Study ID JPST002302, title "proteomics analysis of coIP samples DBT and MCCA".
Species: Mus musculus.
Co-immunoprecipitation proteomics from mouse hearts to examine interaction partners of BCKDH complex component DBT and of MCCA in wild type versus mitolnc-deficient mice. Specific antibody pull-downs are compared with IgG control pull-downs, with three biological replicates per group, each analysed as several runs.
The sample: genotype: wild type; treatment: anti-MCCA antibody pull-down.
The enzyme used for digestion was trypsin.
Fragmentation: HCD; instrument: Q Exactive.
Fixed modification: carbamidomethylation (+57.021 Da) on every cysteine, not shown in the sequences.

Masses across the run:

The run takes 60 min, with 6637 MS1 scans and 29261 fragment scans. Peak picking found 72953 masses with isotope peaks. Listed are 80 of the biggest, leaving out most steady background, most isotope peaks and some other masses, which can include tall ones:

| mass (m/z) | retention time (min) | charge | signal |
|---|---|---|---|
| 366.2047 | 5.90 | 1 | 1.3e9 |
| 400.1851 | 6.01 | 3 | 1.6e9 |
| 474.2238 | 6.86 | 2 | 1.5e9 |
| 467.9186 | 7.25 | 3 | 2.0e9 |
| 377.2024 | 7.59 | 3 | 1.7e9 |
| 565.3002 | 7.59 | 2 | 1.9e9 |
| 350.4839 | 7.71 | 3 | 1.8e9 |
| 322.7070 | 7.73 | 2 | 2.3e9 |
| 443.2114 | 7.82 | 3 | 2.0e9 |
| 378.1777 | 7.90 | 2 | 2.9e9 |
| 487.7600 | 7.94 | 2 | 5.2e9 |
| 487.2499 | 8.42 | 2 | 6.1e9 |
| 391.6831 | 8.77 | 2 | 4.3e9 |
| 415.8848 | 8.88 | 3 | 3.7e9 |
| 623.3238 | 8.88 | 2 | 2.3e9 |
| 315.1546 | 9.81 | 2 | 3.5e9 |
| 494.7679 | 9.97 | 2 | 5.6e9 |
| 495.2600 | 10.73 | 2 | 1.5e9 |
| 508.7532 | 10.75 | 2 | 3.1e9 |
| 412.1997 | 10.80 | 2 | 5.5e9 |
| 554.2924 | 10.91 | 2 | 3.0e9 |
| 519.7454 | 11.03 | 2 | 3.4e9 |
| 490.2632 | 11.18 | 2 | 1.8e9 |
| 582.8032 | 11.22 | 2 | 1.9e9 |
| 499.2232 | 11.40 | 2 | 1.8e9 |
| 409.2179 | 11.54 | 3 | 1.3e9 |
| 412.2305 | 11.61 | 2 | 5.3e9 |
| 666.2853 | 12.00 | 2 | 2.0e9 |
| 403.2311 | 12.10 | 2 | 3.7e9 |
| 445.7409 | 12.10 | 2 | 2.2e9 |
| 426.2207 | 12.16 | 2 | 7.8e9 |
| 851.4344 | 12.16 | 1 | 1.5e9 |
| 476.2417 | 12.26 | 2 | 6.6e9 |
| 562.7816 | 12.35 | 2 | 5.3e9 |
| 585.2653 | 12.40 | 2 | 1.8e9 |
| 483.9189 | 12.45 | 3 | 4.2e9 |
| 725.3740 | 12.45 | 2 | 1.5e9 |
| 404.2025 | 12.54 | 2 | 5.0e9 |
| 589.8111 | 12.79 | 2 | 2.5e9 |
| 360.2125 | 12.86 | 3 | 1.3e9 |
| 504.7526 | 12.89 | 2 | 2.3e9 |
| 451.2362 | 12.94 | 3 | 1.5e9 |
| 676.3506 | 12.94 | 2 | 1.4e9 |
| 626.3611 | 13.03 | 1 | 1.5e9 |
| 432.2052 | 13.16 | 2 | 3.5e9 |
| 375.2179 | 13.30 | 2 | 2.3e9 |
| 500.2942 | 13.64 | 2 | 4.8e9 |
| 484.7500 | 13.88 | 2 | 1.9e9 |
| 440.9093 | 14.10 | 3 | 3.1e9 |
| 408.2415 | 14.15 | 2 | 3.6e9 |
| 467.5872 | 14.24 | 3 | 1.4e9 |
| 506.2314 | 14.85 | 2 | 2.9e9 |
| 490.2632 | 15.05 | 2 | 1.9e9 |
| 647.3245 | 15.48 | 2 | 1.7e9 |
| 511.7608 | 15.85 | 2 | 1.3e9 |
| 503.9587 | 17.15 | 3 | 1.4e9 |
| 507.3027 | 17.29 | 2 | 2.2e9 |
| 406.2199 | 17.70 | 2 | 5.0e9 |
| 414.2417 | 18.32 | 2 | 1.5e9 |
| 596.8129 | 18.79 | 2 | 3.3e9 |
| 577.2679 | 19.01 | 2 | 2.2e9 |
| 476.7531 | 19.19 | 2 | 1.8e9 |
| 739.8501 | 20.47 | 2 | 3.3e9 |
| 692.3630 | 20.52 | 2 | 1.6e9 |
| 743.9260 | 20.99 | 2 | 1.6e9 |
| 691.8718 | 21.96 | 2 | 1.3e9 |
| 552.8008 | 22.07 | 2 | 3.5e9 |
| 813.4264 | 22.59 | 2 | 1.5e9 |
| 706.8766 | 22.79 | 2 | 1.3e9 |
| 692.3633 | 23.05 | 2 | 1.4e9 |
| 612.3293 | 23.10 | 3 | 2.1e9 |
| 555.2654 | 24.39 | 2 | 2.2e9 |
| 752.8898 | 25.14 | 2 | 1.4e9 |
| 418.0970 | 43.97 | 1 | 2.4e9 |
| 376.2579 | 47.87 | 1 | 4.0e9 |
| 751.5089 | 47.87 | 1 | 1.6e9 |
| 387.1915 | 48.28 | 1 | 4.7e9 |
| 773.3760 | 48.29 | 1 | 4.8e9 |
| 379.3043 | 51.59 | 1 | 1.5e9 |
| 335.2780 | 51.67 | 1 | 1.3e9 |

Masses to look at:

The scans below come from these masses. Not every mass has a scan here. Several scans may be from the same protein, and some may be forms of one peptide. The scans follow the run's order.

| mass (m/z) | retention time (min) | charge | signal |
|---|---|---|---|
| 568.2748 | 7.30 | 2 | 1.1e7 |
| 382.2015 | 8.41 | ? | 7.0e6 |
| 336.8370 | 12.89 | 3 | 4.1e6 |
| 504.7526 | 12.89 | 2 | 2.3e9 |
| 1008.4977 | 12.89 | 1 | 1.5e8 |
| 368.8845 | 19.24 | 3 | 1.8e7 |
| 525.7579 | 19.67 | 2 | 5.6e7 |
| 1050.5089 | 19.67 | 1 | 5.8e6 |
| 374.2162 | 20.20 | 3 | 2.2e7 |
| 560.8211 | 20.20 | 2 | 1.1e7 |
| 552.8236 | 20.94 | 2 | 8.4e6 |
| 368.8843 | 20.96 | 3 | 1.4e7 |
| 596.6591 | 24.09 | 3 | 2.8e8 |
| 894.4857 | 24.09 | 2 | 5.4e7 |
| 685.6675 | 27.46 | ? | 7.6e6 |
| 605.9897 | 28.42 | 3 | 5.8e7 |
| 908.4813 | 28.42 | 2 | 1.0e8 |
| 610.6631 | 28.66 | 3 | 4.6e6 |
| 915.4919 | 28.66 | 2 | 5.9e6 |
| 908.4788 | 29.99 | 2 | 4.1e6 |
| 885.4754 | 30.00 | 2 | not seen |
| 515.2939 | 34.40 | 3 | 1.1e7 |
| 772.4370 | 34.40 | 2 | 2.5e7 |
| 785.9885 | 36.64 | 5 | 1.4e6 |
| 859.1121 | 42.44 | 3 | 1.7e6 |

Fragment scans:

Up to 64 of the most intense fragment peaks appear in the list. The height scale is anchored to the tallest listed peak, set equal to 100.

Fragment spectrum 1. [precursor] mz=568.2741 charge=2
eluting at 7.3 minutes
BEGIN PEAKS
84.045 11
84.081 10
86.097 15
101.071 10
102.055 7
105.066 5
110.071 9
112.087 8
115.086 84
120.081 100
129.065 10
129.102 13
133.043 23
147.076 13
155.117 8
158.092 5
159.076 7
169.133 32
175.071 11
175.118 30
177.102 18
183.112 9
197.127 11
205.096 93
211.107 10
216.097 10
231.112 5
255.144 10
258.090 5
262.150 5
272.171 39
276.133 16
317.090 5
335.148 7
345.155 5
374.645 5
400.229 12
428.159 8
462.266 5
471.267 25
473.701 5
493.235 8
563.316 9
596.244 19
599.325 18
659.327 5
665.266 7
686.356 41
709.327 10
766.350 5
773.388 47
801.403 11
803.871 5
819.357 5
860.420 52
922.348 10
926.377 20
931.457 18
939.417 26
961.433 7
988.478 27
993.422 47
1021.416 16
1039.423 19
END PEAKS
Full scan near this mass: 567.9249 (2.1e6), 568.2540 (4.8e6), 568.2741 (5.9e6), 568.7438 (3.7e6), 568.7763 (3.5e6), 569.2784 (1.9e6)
Assigned peaks:
- y1 +R, 175.118
- y2 +P, 272.171
- y3 +Q, 400.229
- y4 +A, 471.267
- y5 +Q, 599.325
- y6 +S, 686.356
- y7 +S, 773.388
- y8 +S, 860.420
- y9 +A, 931.457
- y10 +G, 988.478
- b2 +FG, 205.096
- b3 +A, 276.133
- b10, 961.433
- y1-NH3, 158.092
- y2-NH3, 255.144
- b4-H2O, 345.155
- a2, 177.102
- GA internal, 129.065
- SS-CO internal, 147.076
- AS internal, 159.076
- SS internal, 175.071
- SQ internal, 216.097
- immonium Q-NH3, 84.045
- immonium Q, 101.071
- immonium R-NH3, 112.087
- immonium F, 120.081
Rank 1: FGASSSQAQPR 0.90
Source protein: non-specific serine/threonine protein kinase (Csnk1e, Q3TYE1)

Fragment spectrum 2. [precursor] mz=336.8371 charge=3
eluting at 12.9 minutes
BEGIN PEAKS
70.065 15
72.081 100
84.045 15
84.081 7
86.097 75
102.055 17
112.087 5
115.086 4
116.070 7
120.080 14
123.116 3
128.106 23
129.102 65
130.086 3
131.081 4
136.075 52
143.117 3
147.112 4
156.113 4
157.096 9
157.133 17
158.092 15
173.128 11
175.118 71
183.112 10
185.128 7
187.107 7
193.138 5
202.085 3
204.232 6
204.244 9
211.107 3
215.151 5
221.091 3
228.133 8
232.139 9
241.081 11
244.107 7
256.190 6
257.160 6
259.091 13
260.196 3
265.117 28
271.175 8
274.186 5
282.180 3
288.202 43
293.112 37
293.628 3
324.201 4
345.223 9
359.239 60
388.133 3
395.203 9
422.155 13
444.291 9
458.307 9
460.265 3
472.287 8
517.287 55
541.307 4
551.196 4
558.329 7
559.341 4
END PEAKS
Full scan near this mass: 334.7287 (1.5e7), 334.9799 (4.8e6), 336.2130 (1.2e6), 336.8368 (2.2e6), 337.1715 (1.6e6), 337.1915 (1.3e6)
Assigned peaks:
- y1 +R, 175.118
- y2 +L, 288.202
- y3 +A, 359.239
- y4 +V, 458.307
- b2 +YE, 293.112
- b3 +E, 422.155
- b4 +E, 551.196
- y1-NH3, 158.092
- y2-NH3, 271.175
- a2, 265.117
- AL-CO internal, 157.133
- AL internal, 185.128
- EE-H2O internal, 241.081
- EE internal, 259.091
- EEE internal, 388.133
- immonium V, 72.081
- immonium E-H2O, 84.045
- immonium L/I, 86.097
- immonium E, 102.055
- immonium R-NH3, 112.087
- immonium Y, 136.075
Rank 1: YEEEVALR 0.98

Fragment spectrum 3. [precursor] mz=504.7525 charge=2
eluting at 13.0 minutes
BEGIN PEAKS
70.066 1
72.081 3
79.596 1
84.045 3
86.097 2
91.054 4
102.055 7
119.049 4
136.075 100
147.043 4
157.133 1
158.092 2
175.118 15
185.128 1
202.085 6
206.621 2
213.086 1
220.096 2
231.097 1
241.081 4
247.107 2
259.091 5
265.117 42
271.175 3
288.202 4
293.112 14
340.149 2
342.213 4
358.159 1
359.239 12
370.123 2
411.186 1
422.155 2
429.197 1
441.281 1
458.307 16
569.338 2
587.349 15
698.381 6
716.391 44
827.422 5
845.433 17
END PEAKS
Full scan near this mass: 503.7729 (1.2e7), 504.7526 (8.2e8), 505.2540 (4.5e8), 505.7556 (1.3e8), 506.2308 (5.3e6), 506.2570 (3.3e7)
The same neutral mass as scan 2, at another charge and at about the same time. Shared peaks include that scan's b2, b3, y1, y2, y3 and y4.
Assigned peaks:
- y1 +R, 175.118
- y2 +L, 288.202
- y3 +A, 359.239
- y4 +V, 458.307
- y5 +E, 587.349
- y6 +E, 716.391
- y7 +E, 845.433
- b2 +YE, 293.112
- b3 +E, 422.155
- y1-NH3, 158.092
- y2-NH3, 271.175
- y3-NH3, 342.213
- y4-NH3, 441.281
- y5-H2O, 569.338
- y6-H2O, 698.381
- y7-H2O, 827.422
- a2, 265.117
- AL-CO internal, 157.133
- AL internal, 185.128
- EE-CO internal, 231.097
- EE-H2O internal, 241.081
- EE internal, 259.091
- EEV-H2O internal, 340.149
- EEV internal, 358.159
- EEVA internal, 429.197
- immonium V, 72.081
- immonium E-H2O, 84.045
- immonium L/I, 86.097
- immonium E, 102.055
- immonium Y, 136.075
Rank 1: YEEEVALR 0.99

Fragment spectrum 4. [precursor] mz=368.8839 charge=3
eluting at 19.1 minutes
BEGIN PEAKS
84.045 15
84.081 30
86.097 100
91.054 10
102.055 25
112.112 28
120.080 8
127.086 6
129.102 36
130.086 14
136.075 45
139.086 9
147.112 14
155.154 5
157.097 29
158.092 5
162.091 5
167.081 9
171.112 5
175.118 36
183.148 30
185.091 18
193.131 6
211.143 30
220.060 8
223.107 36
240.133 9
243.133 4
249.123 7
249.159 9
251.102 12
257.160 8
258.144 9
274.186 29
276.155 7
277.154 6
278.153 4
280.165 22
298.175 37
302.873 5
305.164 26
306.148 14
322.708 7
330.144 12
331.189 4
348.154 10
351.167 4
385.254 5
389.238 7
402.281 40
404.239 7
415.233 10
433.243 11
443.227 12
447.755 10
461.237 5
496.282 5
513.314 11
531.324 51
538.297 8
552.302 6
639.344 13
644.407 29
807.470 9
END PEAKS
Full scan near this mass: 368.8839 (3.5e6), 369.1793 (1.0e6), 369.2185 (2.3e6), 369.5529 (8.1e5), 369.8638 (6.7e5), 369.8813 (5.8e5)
Assigned peaks:
- y1 +R, 175.118
- y2 +V, 274.186
- y3 +K, 402.281
- y4 +E, 531.324
- y5 +L, 644.407
- y5^2, 322.708
- y6 +Y, 807.470
- y6^2, 404.239
- y7^2 +S, 447.755
- b2 +(+26)-LA, 211.143
- b3 +S, 298.175
- b4 +Y, 461.237
- y1-NH3, 158.092
- y2-NH3, 257.160
- y3-NH3, 385.254
- y4-H2O, 513.314
- b2-H2O, 193.131
- b3-H2O, 280.165
- b4-H2O, 443.227
- a1, 112.112
- a2, 183.148
- a4, 433.243
- SY-CO internal, 223.107
- EK-H2O internal, 240.133
- LE internal, 243.133
- YL-CO internal, 249.159
- SY internal, 251.102
- EK internal, 258.144
- YL internal, 277.154
- immonium E-H2O, 84.045
- immonium K-NH3, 84.081
- immonium L/I, 86.097
- immonium E, 102.055
- immonium Y, 136.075
Rank 1: (+26)-LASYLEKVR 0.80

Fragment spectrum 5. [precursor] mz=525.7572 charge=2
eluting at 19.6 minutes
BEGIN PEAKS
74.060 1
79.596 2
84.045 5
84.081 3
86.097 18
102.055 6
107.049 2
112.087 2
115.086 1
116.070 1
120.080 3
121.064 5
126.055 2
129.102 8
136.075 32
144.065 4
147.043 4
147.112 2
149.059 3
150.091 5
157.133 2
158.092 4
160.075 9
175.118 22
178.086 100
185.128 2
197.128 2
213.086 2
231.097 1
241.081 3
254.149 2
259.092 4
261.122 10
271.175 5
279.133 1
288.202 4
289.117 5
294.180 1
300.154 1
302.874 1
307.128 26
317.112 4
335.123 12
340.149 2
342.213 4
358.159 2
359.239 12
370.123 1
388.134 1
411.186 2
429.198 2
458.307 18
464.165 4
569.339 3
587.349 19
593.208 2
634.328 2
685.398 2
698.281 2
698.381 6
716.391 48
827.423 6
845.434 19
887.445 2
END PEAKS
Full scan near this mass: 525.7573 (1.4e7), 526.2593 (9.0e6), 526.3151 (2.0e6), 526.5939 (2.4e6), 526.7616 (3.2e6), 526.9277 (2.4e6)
Against scan 3, the neutral mass is about 42.01 Da heavier. Recurring here: that scan's y1, y2, y3, y4, y5, y6 and y7. Moved by the same mass: scan 3's b2 to 335.123, b3 to 464.165.
Assigned peaks:
- y1 +R, 175.118
- y2 +L, 288.202
- y3 +A, 359.239
- y4 +V, 458.307
- y5 +E, 587.349
- y5^2, 294.180
- y6 +E, 716.391
- y7 +E, 845.434
- b2 +(ac)-YE, 335.123
- b3 +E, 464.165
- b4 +E, 593.208
- y1-NH3, 158.092
- y2-NH3, 271.175
- y3-NH3, 342.213
- y5-H2O, 569.339
- y6-H2O, 698.381
- y7-H2O, 827.423
- b2-H2O, 317.112
- a1, 178.086
- a2, 307.128
- AL-CO internal, 157.133
- AL internal, 185.128
- EE-CO internal, 231.097
- EE-H2O internal, 241.081
- EE internal, 259.092
- EVA internal, 300.154
- EEV-H2O internal, 340.149
- EEV internal, 358.159
- EEE-H2O internal, 370.123
- EEE internal, 388.134
- EEVA internal, 429.198
- immonium E-H2O, 84.045
- immonium L/I, 86.097
- immonium E, 102.055
- immonium R-NH3, 112.087
- immonium Y, 136.075
Rank 1: (ac)-YEEEVALR 0.85

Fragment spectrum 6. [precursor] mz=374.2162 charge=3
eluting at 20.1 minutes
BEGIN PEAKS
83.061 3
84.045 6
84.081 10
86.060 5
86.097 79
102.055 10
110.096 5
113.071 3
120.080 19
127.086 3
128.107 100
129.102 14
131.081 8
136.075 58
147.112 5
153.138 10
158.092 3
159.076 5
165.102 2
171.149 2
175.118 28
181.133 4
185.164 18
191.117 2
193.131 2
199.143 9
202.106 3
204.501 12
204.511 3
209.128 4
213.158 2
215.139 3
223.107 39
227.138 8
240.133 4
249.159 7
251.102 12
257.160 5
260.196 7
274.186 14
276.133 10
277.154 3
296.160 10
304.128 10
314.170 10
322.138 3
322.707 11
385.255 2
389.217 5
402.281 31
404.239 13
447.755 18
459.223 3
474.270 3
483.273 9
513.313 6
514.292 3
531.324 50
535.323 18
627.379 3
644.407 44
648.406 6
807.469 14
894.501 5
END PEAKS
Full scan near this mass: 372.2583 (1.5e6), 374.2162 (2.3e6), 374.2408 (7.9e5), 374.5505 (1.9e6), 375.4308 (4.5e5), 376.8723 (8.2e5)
Assigned peaks:
- y1 +R, 175.118
- y2 +V, 274.186
- y3 +K, 402.281
- y4 +E, 531.324
- y5 +L, 644.407
- y5^2, 322.707
- y6 +Y, 807.469
- y6^2, 404.239
- y7 +S, 894.501
- y7^2, 447.755
- y8^2 +A, 483.273
- b2 +(ac)-LA, 227.138
- b3 +S, 314.170
- y1-NH3, 158.092
- y2-NH3, 257.160
- y3-NH3, 385.255
- y3-NH3^2, 193.131
- y4-H2O, 513.313
- y4-NH3, 514.292
- y5-NH3, 627.379
- y8-H2O^2, 474.270
- b2-H2O, 209.128
- b3-H2O, 296.160
- b4-H2O, 459.223
- a1, 128.107
- a2, 199.143
- AS-CO internal, 131.081
- AS internal, 159.076
- SY-CO internal, 223.107
- YL-CO internal, 249.159
- SY internal, 251.102
- YL internal, 277.154
- ASY-H2O internal, 304.128
- ASY internal, 322.138
- immonium E-H2O, 84.045
- immonium K-NH3, 84.081
- immonium L/I, 86.097
- immonium E, 102.055
- immonium Y, 136.075
Rank 1: (ac)-LASYLEKVR 0.90

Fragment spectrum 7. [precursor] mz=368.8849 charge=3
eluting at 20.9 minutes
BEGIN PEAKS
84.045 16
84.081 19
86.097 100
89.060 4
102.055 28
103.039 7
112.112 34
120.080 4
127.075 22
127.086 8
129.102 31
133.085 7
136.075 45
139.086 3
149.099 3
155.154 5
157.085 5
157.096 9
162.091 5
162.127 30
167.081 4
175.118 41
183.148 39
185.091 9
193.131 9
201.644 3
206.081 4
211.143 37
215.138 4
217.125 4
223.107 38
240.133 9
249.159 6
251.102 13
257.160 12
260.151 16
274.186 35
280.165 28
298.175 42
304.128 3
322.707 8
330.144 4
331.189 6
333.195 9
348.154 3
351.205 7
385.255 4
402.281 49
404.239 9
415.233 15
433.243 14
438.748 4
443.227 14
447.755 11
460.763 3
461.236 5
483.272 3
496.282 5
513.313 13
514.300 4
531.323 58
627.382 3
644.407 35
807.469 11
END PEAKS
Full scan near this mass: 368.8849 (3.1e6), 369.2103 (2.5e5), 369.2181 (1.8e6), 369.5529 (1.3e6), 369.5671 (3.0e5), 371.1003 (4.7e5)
Against scan 6, this peptide measures about 15.99 Da lighter. The peaks in common include scan 6's y3, y4, y5, y5^2, y6, y6^2, y7^2 and y8^2. Moved by the same mass: scan 6's b2 to 211.143, b3 to 298.175.
Assigned peaks:
- y1 +R, 175.118
- y2 +V, 274.186
- y3 +K, 402.281
- y3^2, 201.644
- y4 +E, 531.323
- y5 +L, 644.407
- y5^2, 322.707
- y6 +Y, 807.469
- y6^2, 404.239
- y7^2 +S, 447.755
- y8^2 +A, 483.272
- b2 +(+26)-LA, 211.143
- b3 +S, 298.175
- b4 +Y, 461.236
- y2-NH3, 257.160
- y3-NH3, 385.255
- y4-H2O, 513.313
- y4-NH3, 514.300
- y5-NH3, 627.382
- y7-H2O^2, 438.748
- b2-H2O, 193.131
- b3-H2O, 280.165
- b4-H2O, 443.227
- a1, 112.112
- a2, 183.148
- a4, 433.243
- SY-CO internal, 223.107
- SY internal, 251.102
- immonium E-H2O, 84.045
- immonium K-NH3, 84.081
- immonium L/I, 86.097
- immonium E, 102.055
- immonium Y, 136.075
Rank 1: (+26)-LASYLEKVR 0.90

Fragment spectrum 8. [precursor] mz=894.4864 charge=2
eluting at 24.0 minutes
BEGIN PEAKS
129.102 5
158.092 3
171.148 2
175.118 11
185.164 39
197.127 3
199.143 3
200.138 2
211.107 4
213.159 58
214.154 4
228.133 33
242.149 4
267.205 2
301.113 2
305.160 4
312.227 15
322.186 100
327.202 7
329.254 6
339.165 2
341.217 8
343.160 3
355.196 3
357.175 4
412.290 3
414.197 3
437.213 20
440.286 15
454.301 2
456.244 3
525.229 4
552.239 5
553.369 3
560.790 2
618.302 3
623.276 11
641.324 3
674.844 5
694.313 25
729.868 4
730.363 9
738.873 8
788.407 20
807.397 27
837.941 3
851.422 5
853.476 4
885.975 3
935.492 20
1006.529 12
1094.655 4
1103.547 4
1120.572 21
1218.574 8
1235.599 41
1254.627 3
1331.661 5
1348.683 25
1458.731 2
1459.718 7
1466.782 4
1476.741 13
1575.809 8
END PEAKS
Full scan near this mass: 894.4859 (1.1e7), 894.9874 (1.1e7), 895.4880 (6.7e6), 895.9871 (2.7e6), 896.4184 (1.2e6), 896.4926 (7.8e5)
Assigned peaks:
- y1 +R, 175.118
- y2 +F, 322.186
- y3 +D, 437.213
- y4 +D, 552.239
- y5 +A, 623.276
- y6 +A, 694.313
- y7 +L, 807.397
- y8 +K, 935.492
- y9 +A, 1006.529
- y10 +N, 1120.572
- y10^2, 560.790
- y11 +D, 1235.599
- y11^2, 618.302
- y12 +I, 1348.683
- y12^2, 674.844
- y13 +Q, 1476.741
- y13^2, 738.873
- y14 +V, 1575.809
- y14^2, 788.407
- y15^2 +V, 837.941
- b2 +LV, 213.159
- b3 +V, 312.227
- b4 +Q, 440.286
- b5 +I, 553.369
- b8 +DNA, 853.476
- b10 +KL, 1094.655
- b14, 1466.782
- y1-NH3, 158.092
- y2-NH3, 305.160
- y10-NH3, 1103.547
- y11-NH3, 1218.574
- y12-NH3, 1331.661
- y13-H2O, 1458.731
- y13-NH3, 1459.718
- y13-H2O^2, 729.868
- y13-NH3^2, 730.363
- a2, 185.164
- a4, 412.290
- p-NH3^2, 885.975
- VV-CO internal, 171.148
- VV internal, 199.143
- AK internal, 200.138
- QI-CO internal, 214.154
- VQ internal, 228.133
- QI internal, 242.149
- DNA internal, 301.113
- VVQ internal, 327.202
- VQI internal, 341.217
- IDN internal, 343.160
- QID internal, 357.175
- IDNA internal, 414.197
- VQID internal, 456.244
Rank 1: LVVQIDNAKLAADDFR 0.99

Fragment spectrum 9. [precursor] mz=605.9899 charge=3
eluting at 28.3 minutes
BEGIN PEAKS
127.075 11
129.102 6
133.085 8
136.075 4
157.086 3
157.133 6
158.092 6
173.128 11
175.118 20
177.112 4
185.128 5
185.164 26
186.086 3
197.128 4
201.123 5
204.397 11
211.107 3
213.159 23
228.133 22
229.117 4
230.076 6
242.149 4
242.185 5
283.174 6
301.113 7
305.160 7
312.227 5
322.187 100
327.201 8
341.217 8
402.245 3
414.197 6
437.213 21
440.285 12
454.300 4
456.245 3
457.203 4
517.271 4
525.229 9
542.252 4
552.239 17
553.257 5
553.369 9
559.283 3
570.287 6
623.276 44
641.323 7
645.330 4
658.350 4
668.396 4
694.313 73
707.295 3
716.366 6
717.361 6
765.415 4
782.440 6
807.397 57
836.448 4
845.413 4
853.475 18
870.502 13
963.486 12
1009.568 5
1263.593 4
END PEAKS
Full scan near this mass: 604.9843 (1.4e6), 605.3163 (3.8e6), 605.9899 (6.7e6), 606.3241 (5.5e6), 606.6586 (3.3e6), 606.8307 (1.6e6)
Relative to scan 8, this peptide measures about 27.99 Da heavier. The peaks in common include scan 8's b8, y1, y2, y3, y4, y5, y6 and y7. Shifted by that mass: that scan's y8 to 963.486, y11 to 1263.593.
Assigned peaks:
- y1 +R, 175.118
- y2 +F, 322.187
- y3 +D, 437.213
- y4 +D, 552.239
- y5 +A, 623.276
- y6 +A, 694.313
- y7 +L, 807.397
- y8 +K(fo), 963.486
- y11 +DNA, 1263.593
- b2 +LV, 213.159
- b3 +V, 312.227
- b4 +Q, 440.285
- b5 +I, 553.369
- b6 +D, 668.396
- b7 +N, 782.440
- b8 +A, 853.475
- b9 +K(fo), 1009.568
- y1-NH3, 158.092
- y2-NH3, 305.160
- b7-NH3, 765.415
- b8-NH3, 836.448
- a2, 185.164
- LA-CO internal, 157.133
- LA internal, 185.128
- NA internal, 186.086
- ID-CO internal, 201.123
- VQ internal, 228.133
- ID internal, 229.117
- DN internal, 230.076
- QI internal, 242.149
- DNA internal, 301.113
- VVQ internal, 327.201
- VQI internal, 341.217
- IDNA internal, 414.197
- VQID internal, 456.245
- DNAK(fo) internal, 457.203
Rank 1: LVVQIDNAK(fo)LAADDFR 0.90

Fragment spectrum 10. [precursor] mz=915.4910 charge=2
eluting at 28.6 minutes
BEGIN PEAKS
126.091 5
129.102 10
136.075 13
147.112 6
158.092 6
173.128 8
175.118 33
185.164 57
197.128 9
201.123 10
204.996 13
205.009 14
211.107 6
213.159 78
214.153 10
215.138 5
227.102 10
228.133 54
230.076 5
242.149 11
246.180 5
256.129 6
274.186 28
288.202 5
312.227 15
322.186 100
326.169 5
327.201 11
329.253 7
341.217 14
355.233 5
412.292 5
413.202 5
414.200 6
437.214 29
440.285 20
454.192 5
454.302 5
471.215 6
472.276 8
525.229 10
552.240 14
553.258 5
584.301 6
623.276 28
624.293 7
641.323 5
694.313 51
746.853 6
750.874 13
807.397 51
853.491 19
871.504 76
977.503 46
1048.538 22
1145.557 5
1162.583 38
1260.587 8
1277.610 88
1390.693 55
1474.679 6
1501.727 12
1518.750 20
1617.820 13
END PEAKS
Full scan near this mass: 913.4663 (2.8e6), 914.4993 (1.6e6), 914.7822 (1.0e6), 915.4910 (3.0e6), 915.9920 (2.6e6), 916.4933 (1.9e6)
Against scan 8, this peptide measures about 42.01 Da heavier. Shared peaks include scan 8's b4, y1, y2, y3, y4, y5, y6 and y7. Shifted by that mass: that scan's y8 to 977.503, y9 to 1048.538, y10 to 1162.583, y11 to 1277.610, y12 to 1390.693.
Assigned peaks:
- y1 +R, 175.118
- y2 +F, 322.186
- y3 +D, 437.214
- y4 +D, 552.240
- y5 +A, 623.276
- y6 +A, 694.313
- y7 +L, 807.397
- y8 +K(ac), 977.503
- y9 +A, 1048.538
- y10 +N, 1162.583
- y11 +D, 1277.610
- y12 +I, 1390.693
- y13 +Q, 1518.750
- y14 +V, 1617.820
- b2 +LV, 213.159
- b3 +V, 312.227
- b4 +Q, 440.285
- y1-NH3, 158.092
- y10-NH3, 1145.557
- y11-NH3, 1260.587
- y13-NH3, 1501.727
- y13-H2O^2, 750.874
- a2, 185.164
- a4, 412.292
- QI-CO internal, 214.153
- VQ internal, 228.133
- DN internal, 230.076
- QI internal, 242.149
- VVQ internal, 327.201
- VQI internal, 341.217
- AK(ac)L internal, 355.233
- IDNA internal, 414.200
- QIDN internal, 471.215
- immonium K(ac)-NH3, 126.091
Rank 1: LVVQIDNAK(ac)LAADDFR 0.90

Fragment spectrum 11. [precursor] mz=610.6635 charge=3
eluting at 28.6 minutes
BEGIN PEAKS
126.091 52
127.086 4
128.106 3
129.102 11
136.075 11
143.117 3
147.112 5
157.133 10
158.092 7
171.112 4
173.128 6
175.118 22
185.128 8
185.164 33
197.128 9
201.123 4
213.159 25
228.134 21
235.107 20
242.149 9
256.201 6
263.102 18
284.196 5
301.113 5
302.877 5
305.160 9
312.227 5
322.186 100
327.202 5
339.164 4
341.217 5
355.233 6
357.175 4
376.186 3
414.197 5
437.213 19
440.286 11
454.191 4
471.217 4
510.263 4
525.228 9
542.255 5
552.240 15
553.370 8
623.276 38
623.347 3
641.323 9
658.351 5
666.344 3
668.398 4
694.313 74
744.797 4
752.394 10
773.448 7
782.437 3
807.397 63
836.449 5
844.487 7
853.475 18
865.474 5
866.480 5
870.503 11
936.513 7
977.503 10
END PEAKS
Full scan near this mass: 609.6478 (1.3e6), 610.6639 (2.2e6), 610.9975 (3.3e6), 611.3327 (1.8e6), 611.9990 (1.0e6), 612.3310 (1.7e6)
Same neutral mass as scan 10, in a different charge state and at about the same time. The peaks in common include scan 10's y1, y2, y3, y4, y5, y6, y7 and y8.
Assigned peaks:
- y1 +R, 175.118
- y2 +F, 322.186
- y3 +D, 437.213
- y4 +D, 552.240
- y5 +A, 623.276
- y6 +A, 694.313
- y7 +L, 807.397
- y8 +K(ac), 977.503
- b2 +LV, 213.159
- b3 +V, 312.227
- b4 +Q, 440.286
- b5 +I, 553.370
- b6 +D, 668.398
- b7 +N, 782.437
- b8 +A, 853.475
- y1-NH3, 158.092
- y2-NH3, 305.160
- b8-NH3, 836.449
- a2, 185.164
- LA-CO internal, 157.133
- LA internal, 185.128
- VQ internal, 228.134
- DF-CO internal, 235.107
- QI internal, 242.149
- K(ac)L-CO internal, 256.201
- DF internal, 263.102
- K(ac)L internal, 284.196
- DNA internal, 301.113
- VVQ internal, 327.202
- VQI internal, 341.217
- AK(ac)L internal, 355.233
- QID internal, 357.175
- IDNA internal, 414.197
- QIDN internal, 471.217
- immonium K(ac)-NH3, 126.091
- immonium K(ac), 143.117
Rank 1: LVVQIDNAK(ac)LAADDFR 0.90

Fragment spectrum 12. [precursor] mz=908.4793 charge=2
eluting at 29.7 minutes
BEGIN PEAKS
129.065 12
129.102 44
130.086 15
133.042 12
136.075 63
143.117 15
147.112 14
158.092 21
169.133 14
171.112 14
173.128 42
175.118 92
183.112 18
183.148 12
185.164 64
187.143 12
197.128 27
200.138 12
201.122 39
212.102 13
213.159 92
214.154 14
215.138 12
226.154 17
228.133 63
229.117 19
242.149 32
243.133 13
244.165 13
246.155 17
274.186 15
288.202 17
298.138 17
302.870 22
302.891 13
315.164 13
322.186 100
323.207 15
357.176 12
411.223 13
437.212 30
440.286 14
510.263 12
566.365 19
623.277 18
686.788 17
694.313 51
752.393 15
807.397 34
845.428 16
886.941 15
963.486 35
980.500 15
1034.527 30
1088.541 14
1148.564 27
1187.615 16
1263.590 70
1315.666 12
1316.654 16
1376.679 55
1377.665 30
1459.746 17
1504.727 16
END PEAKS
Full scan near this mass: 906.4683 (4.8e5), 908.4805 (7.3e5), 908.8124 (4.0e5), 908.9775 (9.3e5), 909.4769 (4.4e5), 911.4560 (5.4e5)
The same neutral mass as scan 9, in a different charge state. Shared peaks include scan 9's y1, y2, y3, y5, y6, y7, y8 and y11.
Assigned peaks:
- y1 +R, 175.118
- y2 +F, 322.186
- y3 +D, 437.212
- y5 +AD, 623.277
- y6 +A, 694.313
- y7 +L, 807.397
- y8 +K(fo), 963.486
- y9 +A, 1034.527
- y10 +N, 1148.564
- y11 +D, 1263.590
- y12 +I, 1376.679
- y13 +Q, 1504.727
- b2 +LV, 213.159
- b4 +VQ, 440.286
- y1-NH3, 158.092
- a2, 185.164
- VQ-CO internal, 200.138
- ID-CO internal, 201.122
- QI-CO internal, 214.154
- VQ internal, 228.133
- ID internal, 229.117
- QI internal, 242.149
- QID internal, 357.176
Rank 1: LVVQIDNAK(fo)LAADDFR 0.90

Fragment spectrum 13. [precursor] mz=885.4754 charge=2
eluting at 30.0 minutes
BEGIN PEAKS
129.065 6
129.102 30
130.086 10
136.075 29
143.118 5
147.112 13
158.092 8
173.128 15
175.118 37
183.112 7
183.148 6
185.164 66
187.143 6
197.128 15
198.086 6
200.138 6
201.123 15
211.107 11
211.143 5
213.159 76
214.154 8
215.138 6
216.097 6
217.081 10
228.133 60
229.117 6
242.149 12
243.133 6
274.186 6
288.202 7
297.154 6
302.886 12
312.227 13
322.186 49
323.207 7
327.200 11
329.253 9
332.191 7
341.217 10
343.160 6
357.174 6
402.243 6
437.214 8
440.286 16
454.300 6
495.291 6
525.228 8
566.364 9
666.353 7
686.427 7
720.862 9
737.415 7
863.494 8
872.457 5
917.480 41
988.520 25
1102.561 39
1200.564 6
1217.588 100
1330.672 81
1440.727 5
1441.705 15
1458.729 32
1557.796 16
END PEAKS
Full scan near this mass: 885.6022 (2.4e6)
Relative to scan 8, the neutral mass is about 18.02 Da lighter. Recurring here: scan 8's b2, b3, b4, y1, y2 and y3. Moved by the same mass: that scan's y8 to 917.480, y9 to 988.520, y10 to 1102.561, y11 to 1217.588, y12 to 1330.672.
Assigned peaks:
- y1 +R, 175.118
- y2 +F, 322.186
- y3 +D, 437.214
- y8, 917.480
- y9 +A, 988.520
- y10 +N, 1102.561
- y11 +D, 1217.588
- y12 +I, 1330.672
- y13 +Q, 1458.729
- y14 +V, 1557.796
- b2 +LV, 213.159
- b3 +V, 312.227
- b4 +Q, 440.286
- y1-NH3, 158.092
- y11-NH3, 1200.564
- y13-H2O, 1440.727
- y13-NH3, 1441.705
- y13-H2O^2, 720.862
- a2, 185.164
- AK internal, 200.138
- ID-CO internal, 201.123
- QI-CO internal, 214.154
- VQ internal, 228.133
- ID internal, 229.117
- QI internal, 242.149
- VVQ internal, 327.200
- VQI internal, 341.217
- IDN internal, 343.160
- QID internal, 357.174
Rank 1: LVVQIDNAKLAAD(-h2o)DFR 0.70

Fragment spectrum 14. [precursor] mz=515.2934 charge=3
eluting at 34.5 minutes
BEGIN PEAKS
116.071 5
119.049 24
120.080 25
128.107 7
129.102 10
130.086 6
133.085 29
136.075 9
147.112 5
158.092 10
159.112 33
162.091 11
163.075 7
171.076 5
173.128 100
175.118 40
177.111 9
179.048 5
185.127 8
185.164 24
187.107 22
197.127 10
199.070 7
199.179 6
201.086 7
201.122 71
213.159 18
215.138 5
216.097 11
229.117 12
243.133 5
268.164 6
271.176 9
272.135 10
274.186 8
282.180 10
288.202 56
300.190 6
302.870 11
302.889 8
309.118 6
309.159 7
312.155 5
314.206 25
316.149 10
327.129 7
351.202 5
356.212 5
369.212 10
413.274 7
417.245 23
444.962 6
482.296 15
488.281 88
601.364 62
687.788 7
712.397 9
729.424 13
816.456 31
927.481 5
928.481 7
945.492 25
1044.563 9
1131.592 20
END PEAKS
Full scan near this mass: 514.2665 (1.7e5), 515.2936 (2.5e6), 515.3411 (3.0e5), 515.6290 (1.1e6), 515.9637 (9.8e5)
Assigned peaks:
- y1 +R, 175.118
- y2 +I, 288.202
- y3 +E, 417.245
- y4 +A, 488.281
- y5 +L, 601.364
- y6 +Q, 729.424
- y7 +S, 816.456
- y8 +E, 945.492
- y9 +V, 1044.563
- y10 +S, 1131.592
- b2 +SL, 201.122
- b3 +I, 314.206
- b4 +V, 413.274
- y1-NH3, 158.092
- y2-NH3, 271.176
- y6-NH3, 712.397
- y6-H2O^2, 356.212
- y8-H2O, 927.481
- b5-H2O, 482.296
- a2, 173.128
- VS-CO internal, 159.112
- LA internal, 185.127
- IV-CO internal, 185.164
- VS internal, 187.107
- AE internal, 201.086
- IV internal, 213.159
- EI-CO internal, 215.138
- SQ internal, 216.097
- VE internal, 229.117
- EI internal, 243.133
- IVS-H2O internal, 282.180
- IVS internal, 300.190
- SVE internal, 316.149
Rank 1: SLIVSVESQLAEIR 0.99

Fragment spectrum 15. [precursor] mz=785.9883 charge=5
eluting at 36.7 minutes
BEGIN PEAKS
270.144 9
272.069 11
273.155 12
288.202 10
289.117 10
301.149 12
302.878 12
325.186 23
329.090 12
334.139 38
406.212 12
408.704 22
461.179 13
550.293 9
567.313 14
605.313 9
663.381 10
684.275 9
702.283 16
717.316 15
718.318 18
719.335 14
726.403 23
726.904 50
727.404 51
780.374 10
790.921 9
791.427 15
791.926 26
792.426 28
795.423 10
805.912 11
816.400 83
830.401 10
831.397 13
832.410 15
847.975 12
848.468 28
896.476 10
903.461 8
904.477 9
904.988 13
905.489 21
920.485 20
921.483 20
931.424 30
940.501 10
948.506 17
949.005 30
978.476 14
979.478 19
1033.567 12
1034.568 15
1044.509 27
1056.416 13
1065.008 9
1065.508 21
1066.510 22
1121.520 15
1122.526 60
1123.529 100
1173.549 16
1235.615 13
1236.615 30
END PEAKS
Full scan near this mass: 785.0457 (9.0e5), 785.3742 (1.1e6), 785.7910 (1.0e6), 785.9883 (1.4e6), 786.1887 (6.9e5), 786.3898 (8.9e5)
Assigned peaks:
- y3 +CVK, 406.212
- y7, 816.400
- y7^2, 408.704
- y8 +D, 931.424
- y9 +I, 1044.509
- y10 +E, 1173.549
- y14^2, 805.912
- b4, 301.149
- b5 +C, 461.179
- b8 +GPS, 702.283
- b11 +PPC, 1056.416
- b8-H2O, 684.275
- a4, 273.155
- PLN internal, 325.186
- PLNLE internal, 567.313
Rank 1: SGGVCGPSPPCITTVSVNESLLTPLNLEIDPNAQCVK with an M+2 precursor 0.75; or SGGVCGPSPPCITTVSVN(deam)ESLLTPLNLEIDPNAQCVK with an M+1 precursor 0.10

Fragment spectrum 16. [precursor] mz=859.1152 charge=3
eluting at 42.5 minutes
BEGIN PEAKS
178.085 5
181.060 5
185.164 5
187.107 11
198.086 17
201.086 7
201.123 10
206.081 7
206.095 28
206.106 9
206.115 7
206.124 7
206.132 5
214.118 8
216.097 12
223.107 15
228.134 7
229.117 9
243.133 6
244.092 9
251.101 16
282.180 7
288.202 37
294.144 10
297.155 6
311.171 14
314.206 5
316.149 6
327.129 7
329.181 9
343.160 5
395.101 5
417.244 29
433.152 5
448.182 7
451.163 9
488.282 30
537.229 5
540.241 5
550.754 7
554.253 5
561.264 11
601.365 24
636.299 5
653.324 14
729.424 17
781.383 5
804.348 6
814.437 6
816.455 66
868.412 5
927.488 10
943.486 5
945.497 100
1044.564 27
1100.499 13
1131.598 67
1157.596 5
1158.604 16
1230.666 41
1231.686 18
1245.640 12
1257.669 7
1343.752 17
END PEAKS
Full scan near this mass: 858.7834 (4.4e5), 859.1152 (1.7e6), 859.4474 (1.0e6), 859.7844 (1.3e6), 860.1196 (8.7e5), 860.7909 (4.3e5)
Assigned peaks:
- y2 +IR, 288.202
- y3 +E, 417.244
- y4 +A, 488.282
- y5 +L, 601.365
- y6 +Q, 729.424
- y7 +S, 816.455
- y8 +E, 945.497
- y9 +V, 1044.564
- y10 +N, 1158.604
- b2 +YS, 251.101
- b4 +S(-h2o)Q, 448.182
- b5 +L, 561.264
- y8-H2O, 927.488
- a2, 223.107
- S(-h2o)Q internal, 198.086
- AE internal, 201.086
- LS internal, 201.123
- NV internal, 214.118
- SQ internal, 216.097
- QV internal, 228.134
- VE internal, 229.117
- EI internal, 243.133
- S(-h2o)QL internal, 311.171
- SLI internal, 314.206
- VES internal, 316.149
- QLS internal, 329.181
- NVE internal, 343.160
Rank 1: YSS(-h2o)QLSQVQSLITNVESQLAEIR 0.40; or YSSQLSQVQSLIT(-h2o)NVESQLAEIR 0.20; or YSSQLSQVQS(-h2o)LITNVESQLAEIR 0.10; or YSSQLS(-h2o)QVQSLITNVESQLAEIR 0.10

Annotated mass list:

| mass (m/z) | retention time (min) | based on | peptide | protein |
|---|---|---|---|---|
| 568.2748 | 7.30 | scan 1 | FGASSSQAQPR | Csnk1e |
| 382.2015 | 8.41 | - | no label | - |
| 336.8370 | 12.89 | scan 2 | YEEEVALR | - |
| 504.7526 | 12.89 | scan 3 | YEEEVALR | - |
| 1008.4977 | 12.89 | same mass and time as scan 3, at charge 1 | YEEEVALR | - |
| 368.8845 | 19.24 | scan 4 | (+26)-LASYLEKVR (uncertain) | - |
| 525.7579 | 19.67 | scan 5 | (ac)-YEEEVALR | - |
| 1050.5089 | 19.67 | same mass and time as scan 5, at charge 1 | (ac)-YEEEVALR | - |
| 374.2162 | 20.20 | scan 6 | (ac)-LASYLEKVR | - |
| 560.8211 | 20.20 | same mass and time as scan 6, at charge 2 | (ac)-LASYLEKVR | - |
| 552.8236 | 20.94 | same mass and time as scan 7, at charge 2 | (+26)-LASYLEKVR | - |
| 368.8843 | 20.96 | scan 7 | (+26)-LASYLEKVR | - |
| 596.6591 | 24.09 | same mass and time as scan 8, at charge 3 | LVVQIDNAKLAADDFR | - |
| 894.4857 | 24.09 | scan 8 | LVVQIDNAKLAADDFR | - |
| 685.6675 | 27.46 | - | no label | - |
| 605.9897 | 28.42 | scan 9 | LVVQIDNAK(fo)LAADDFR | - |
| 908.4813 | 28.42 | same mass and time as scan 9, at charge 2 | LVVQIDNAK(fo)LAADDFR | - |
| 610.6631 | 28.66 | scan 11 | LVVQIDNAK(ac)LAADDFR | - |
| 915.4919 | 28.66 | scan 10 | LVVQIDNAK(ac)LAADDFR | - |
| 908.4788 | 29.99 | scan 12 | LVVQIDNAK(fo)LAADDFR | - |
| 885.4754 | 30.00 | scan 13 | LVVQIDNAKLAAD(-h2o)DFR (uncertain) | - |
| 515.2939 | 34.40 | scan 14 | SLIVSVESQLAEIR | - |
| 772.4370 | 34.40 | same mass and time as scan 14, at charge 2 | SLIVSVESQLAEIR | - |
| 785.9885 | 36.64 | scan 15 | SGGVCGPSPPCITTVSVNESLLTPLNLEIDPNAQCVK with an M+2 precursor (uncertain) | - |
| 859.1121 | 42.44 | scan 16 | YSS(-h2o)QLSQVQSLITNVESQLAEIR (site uncertain) | - |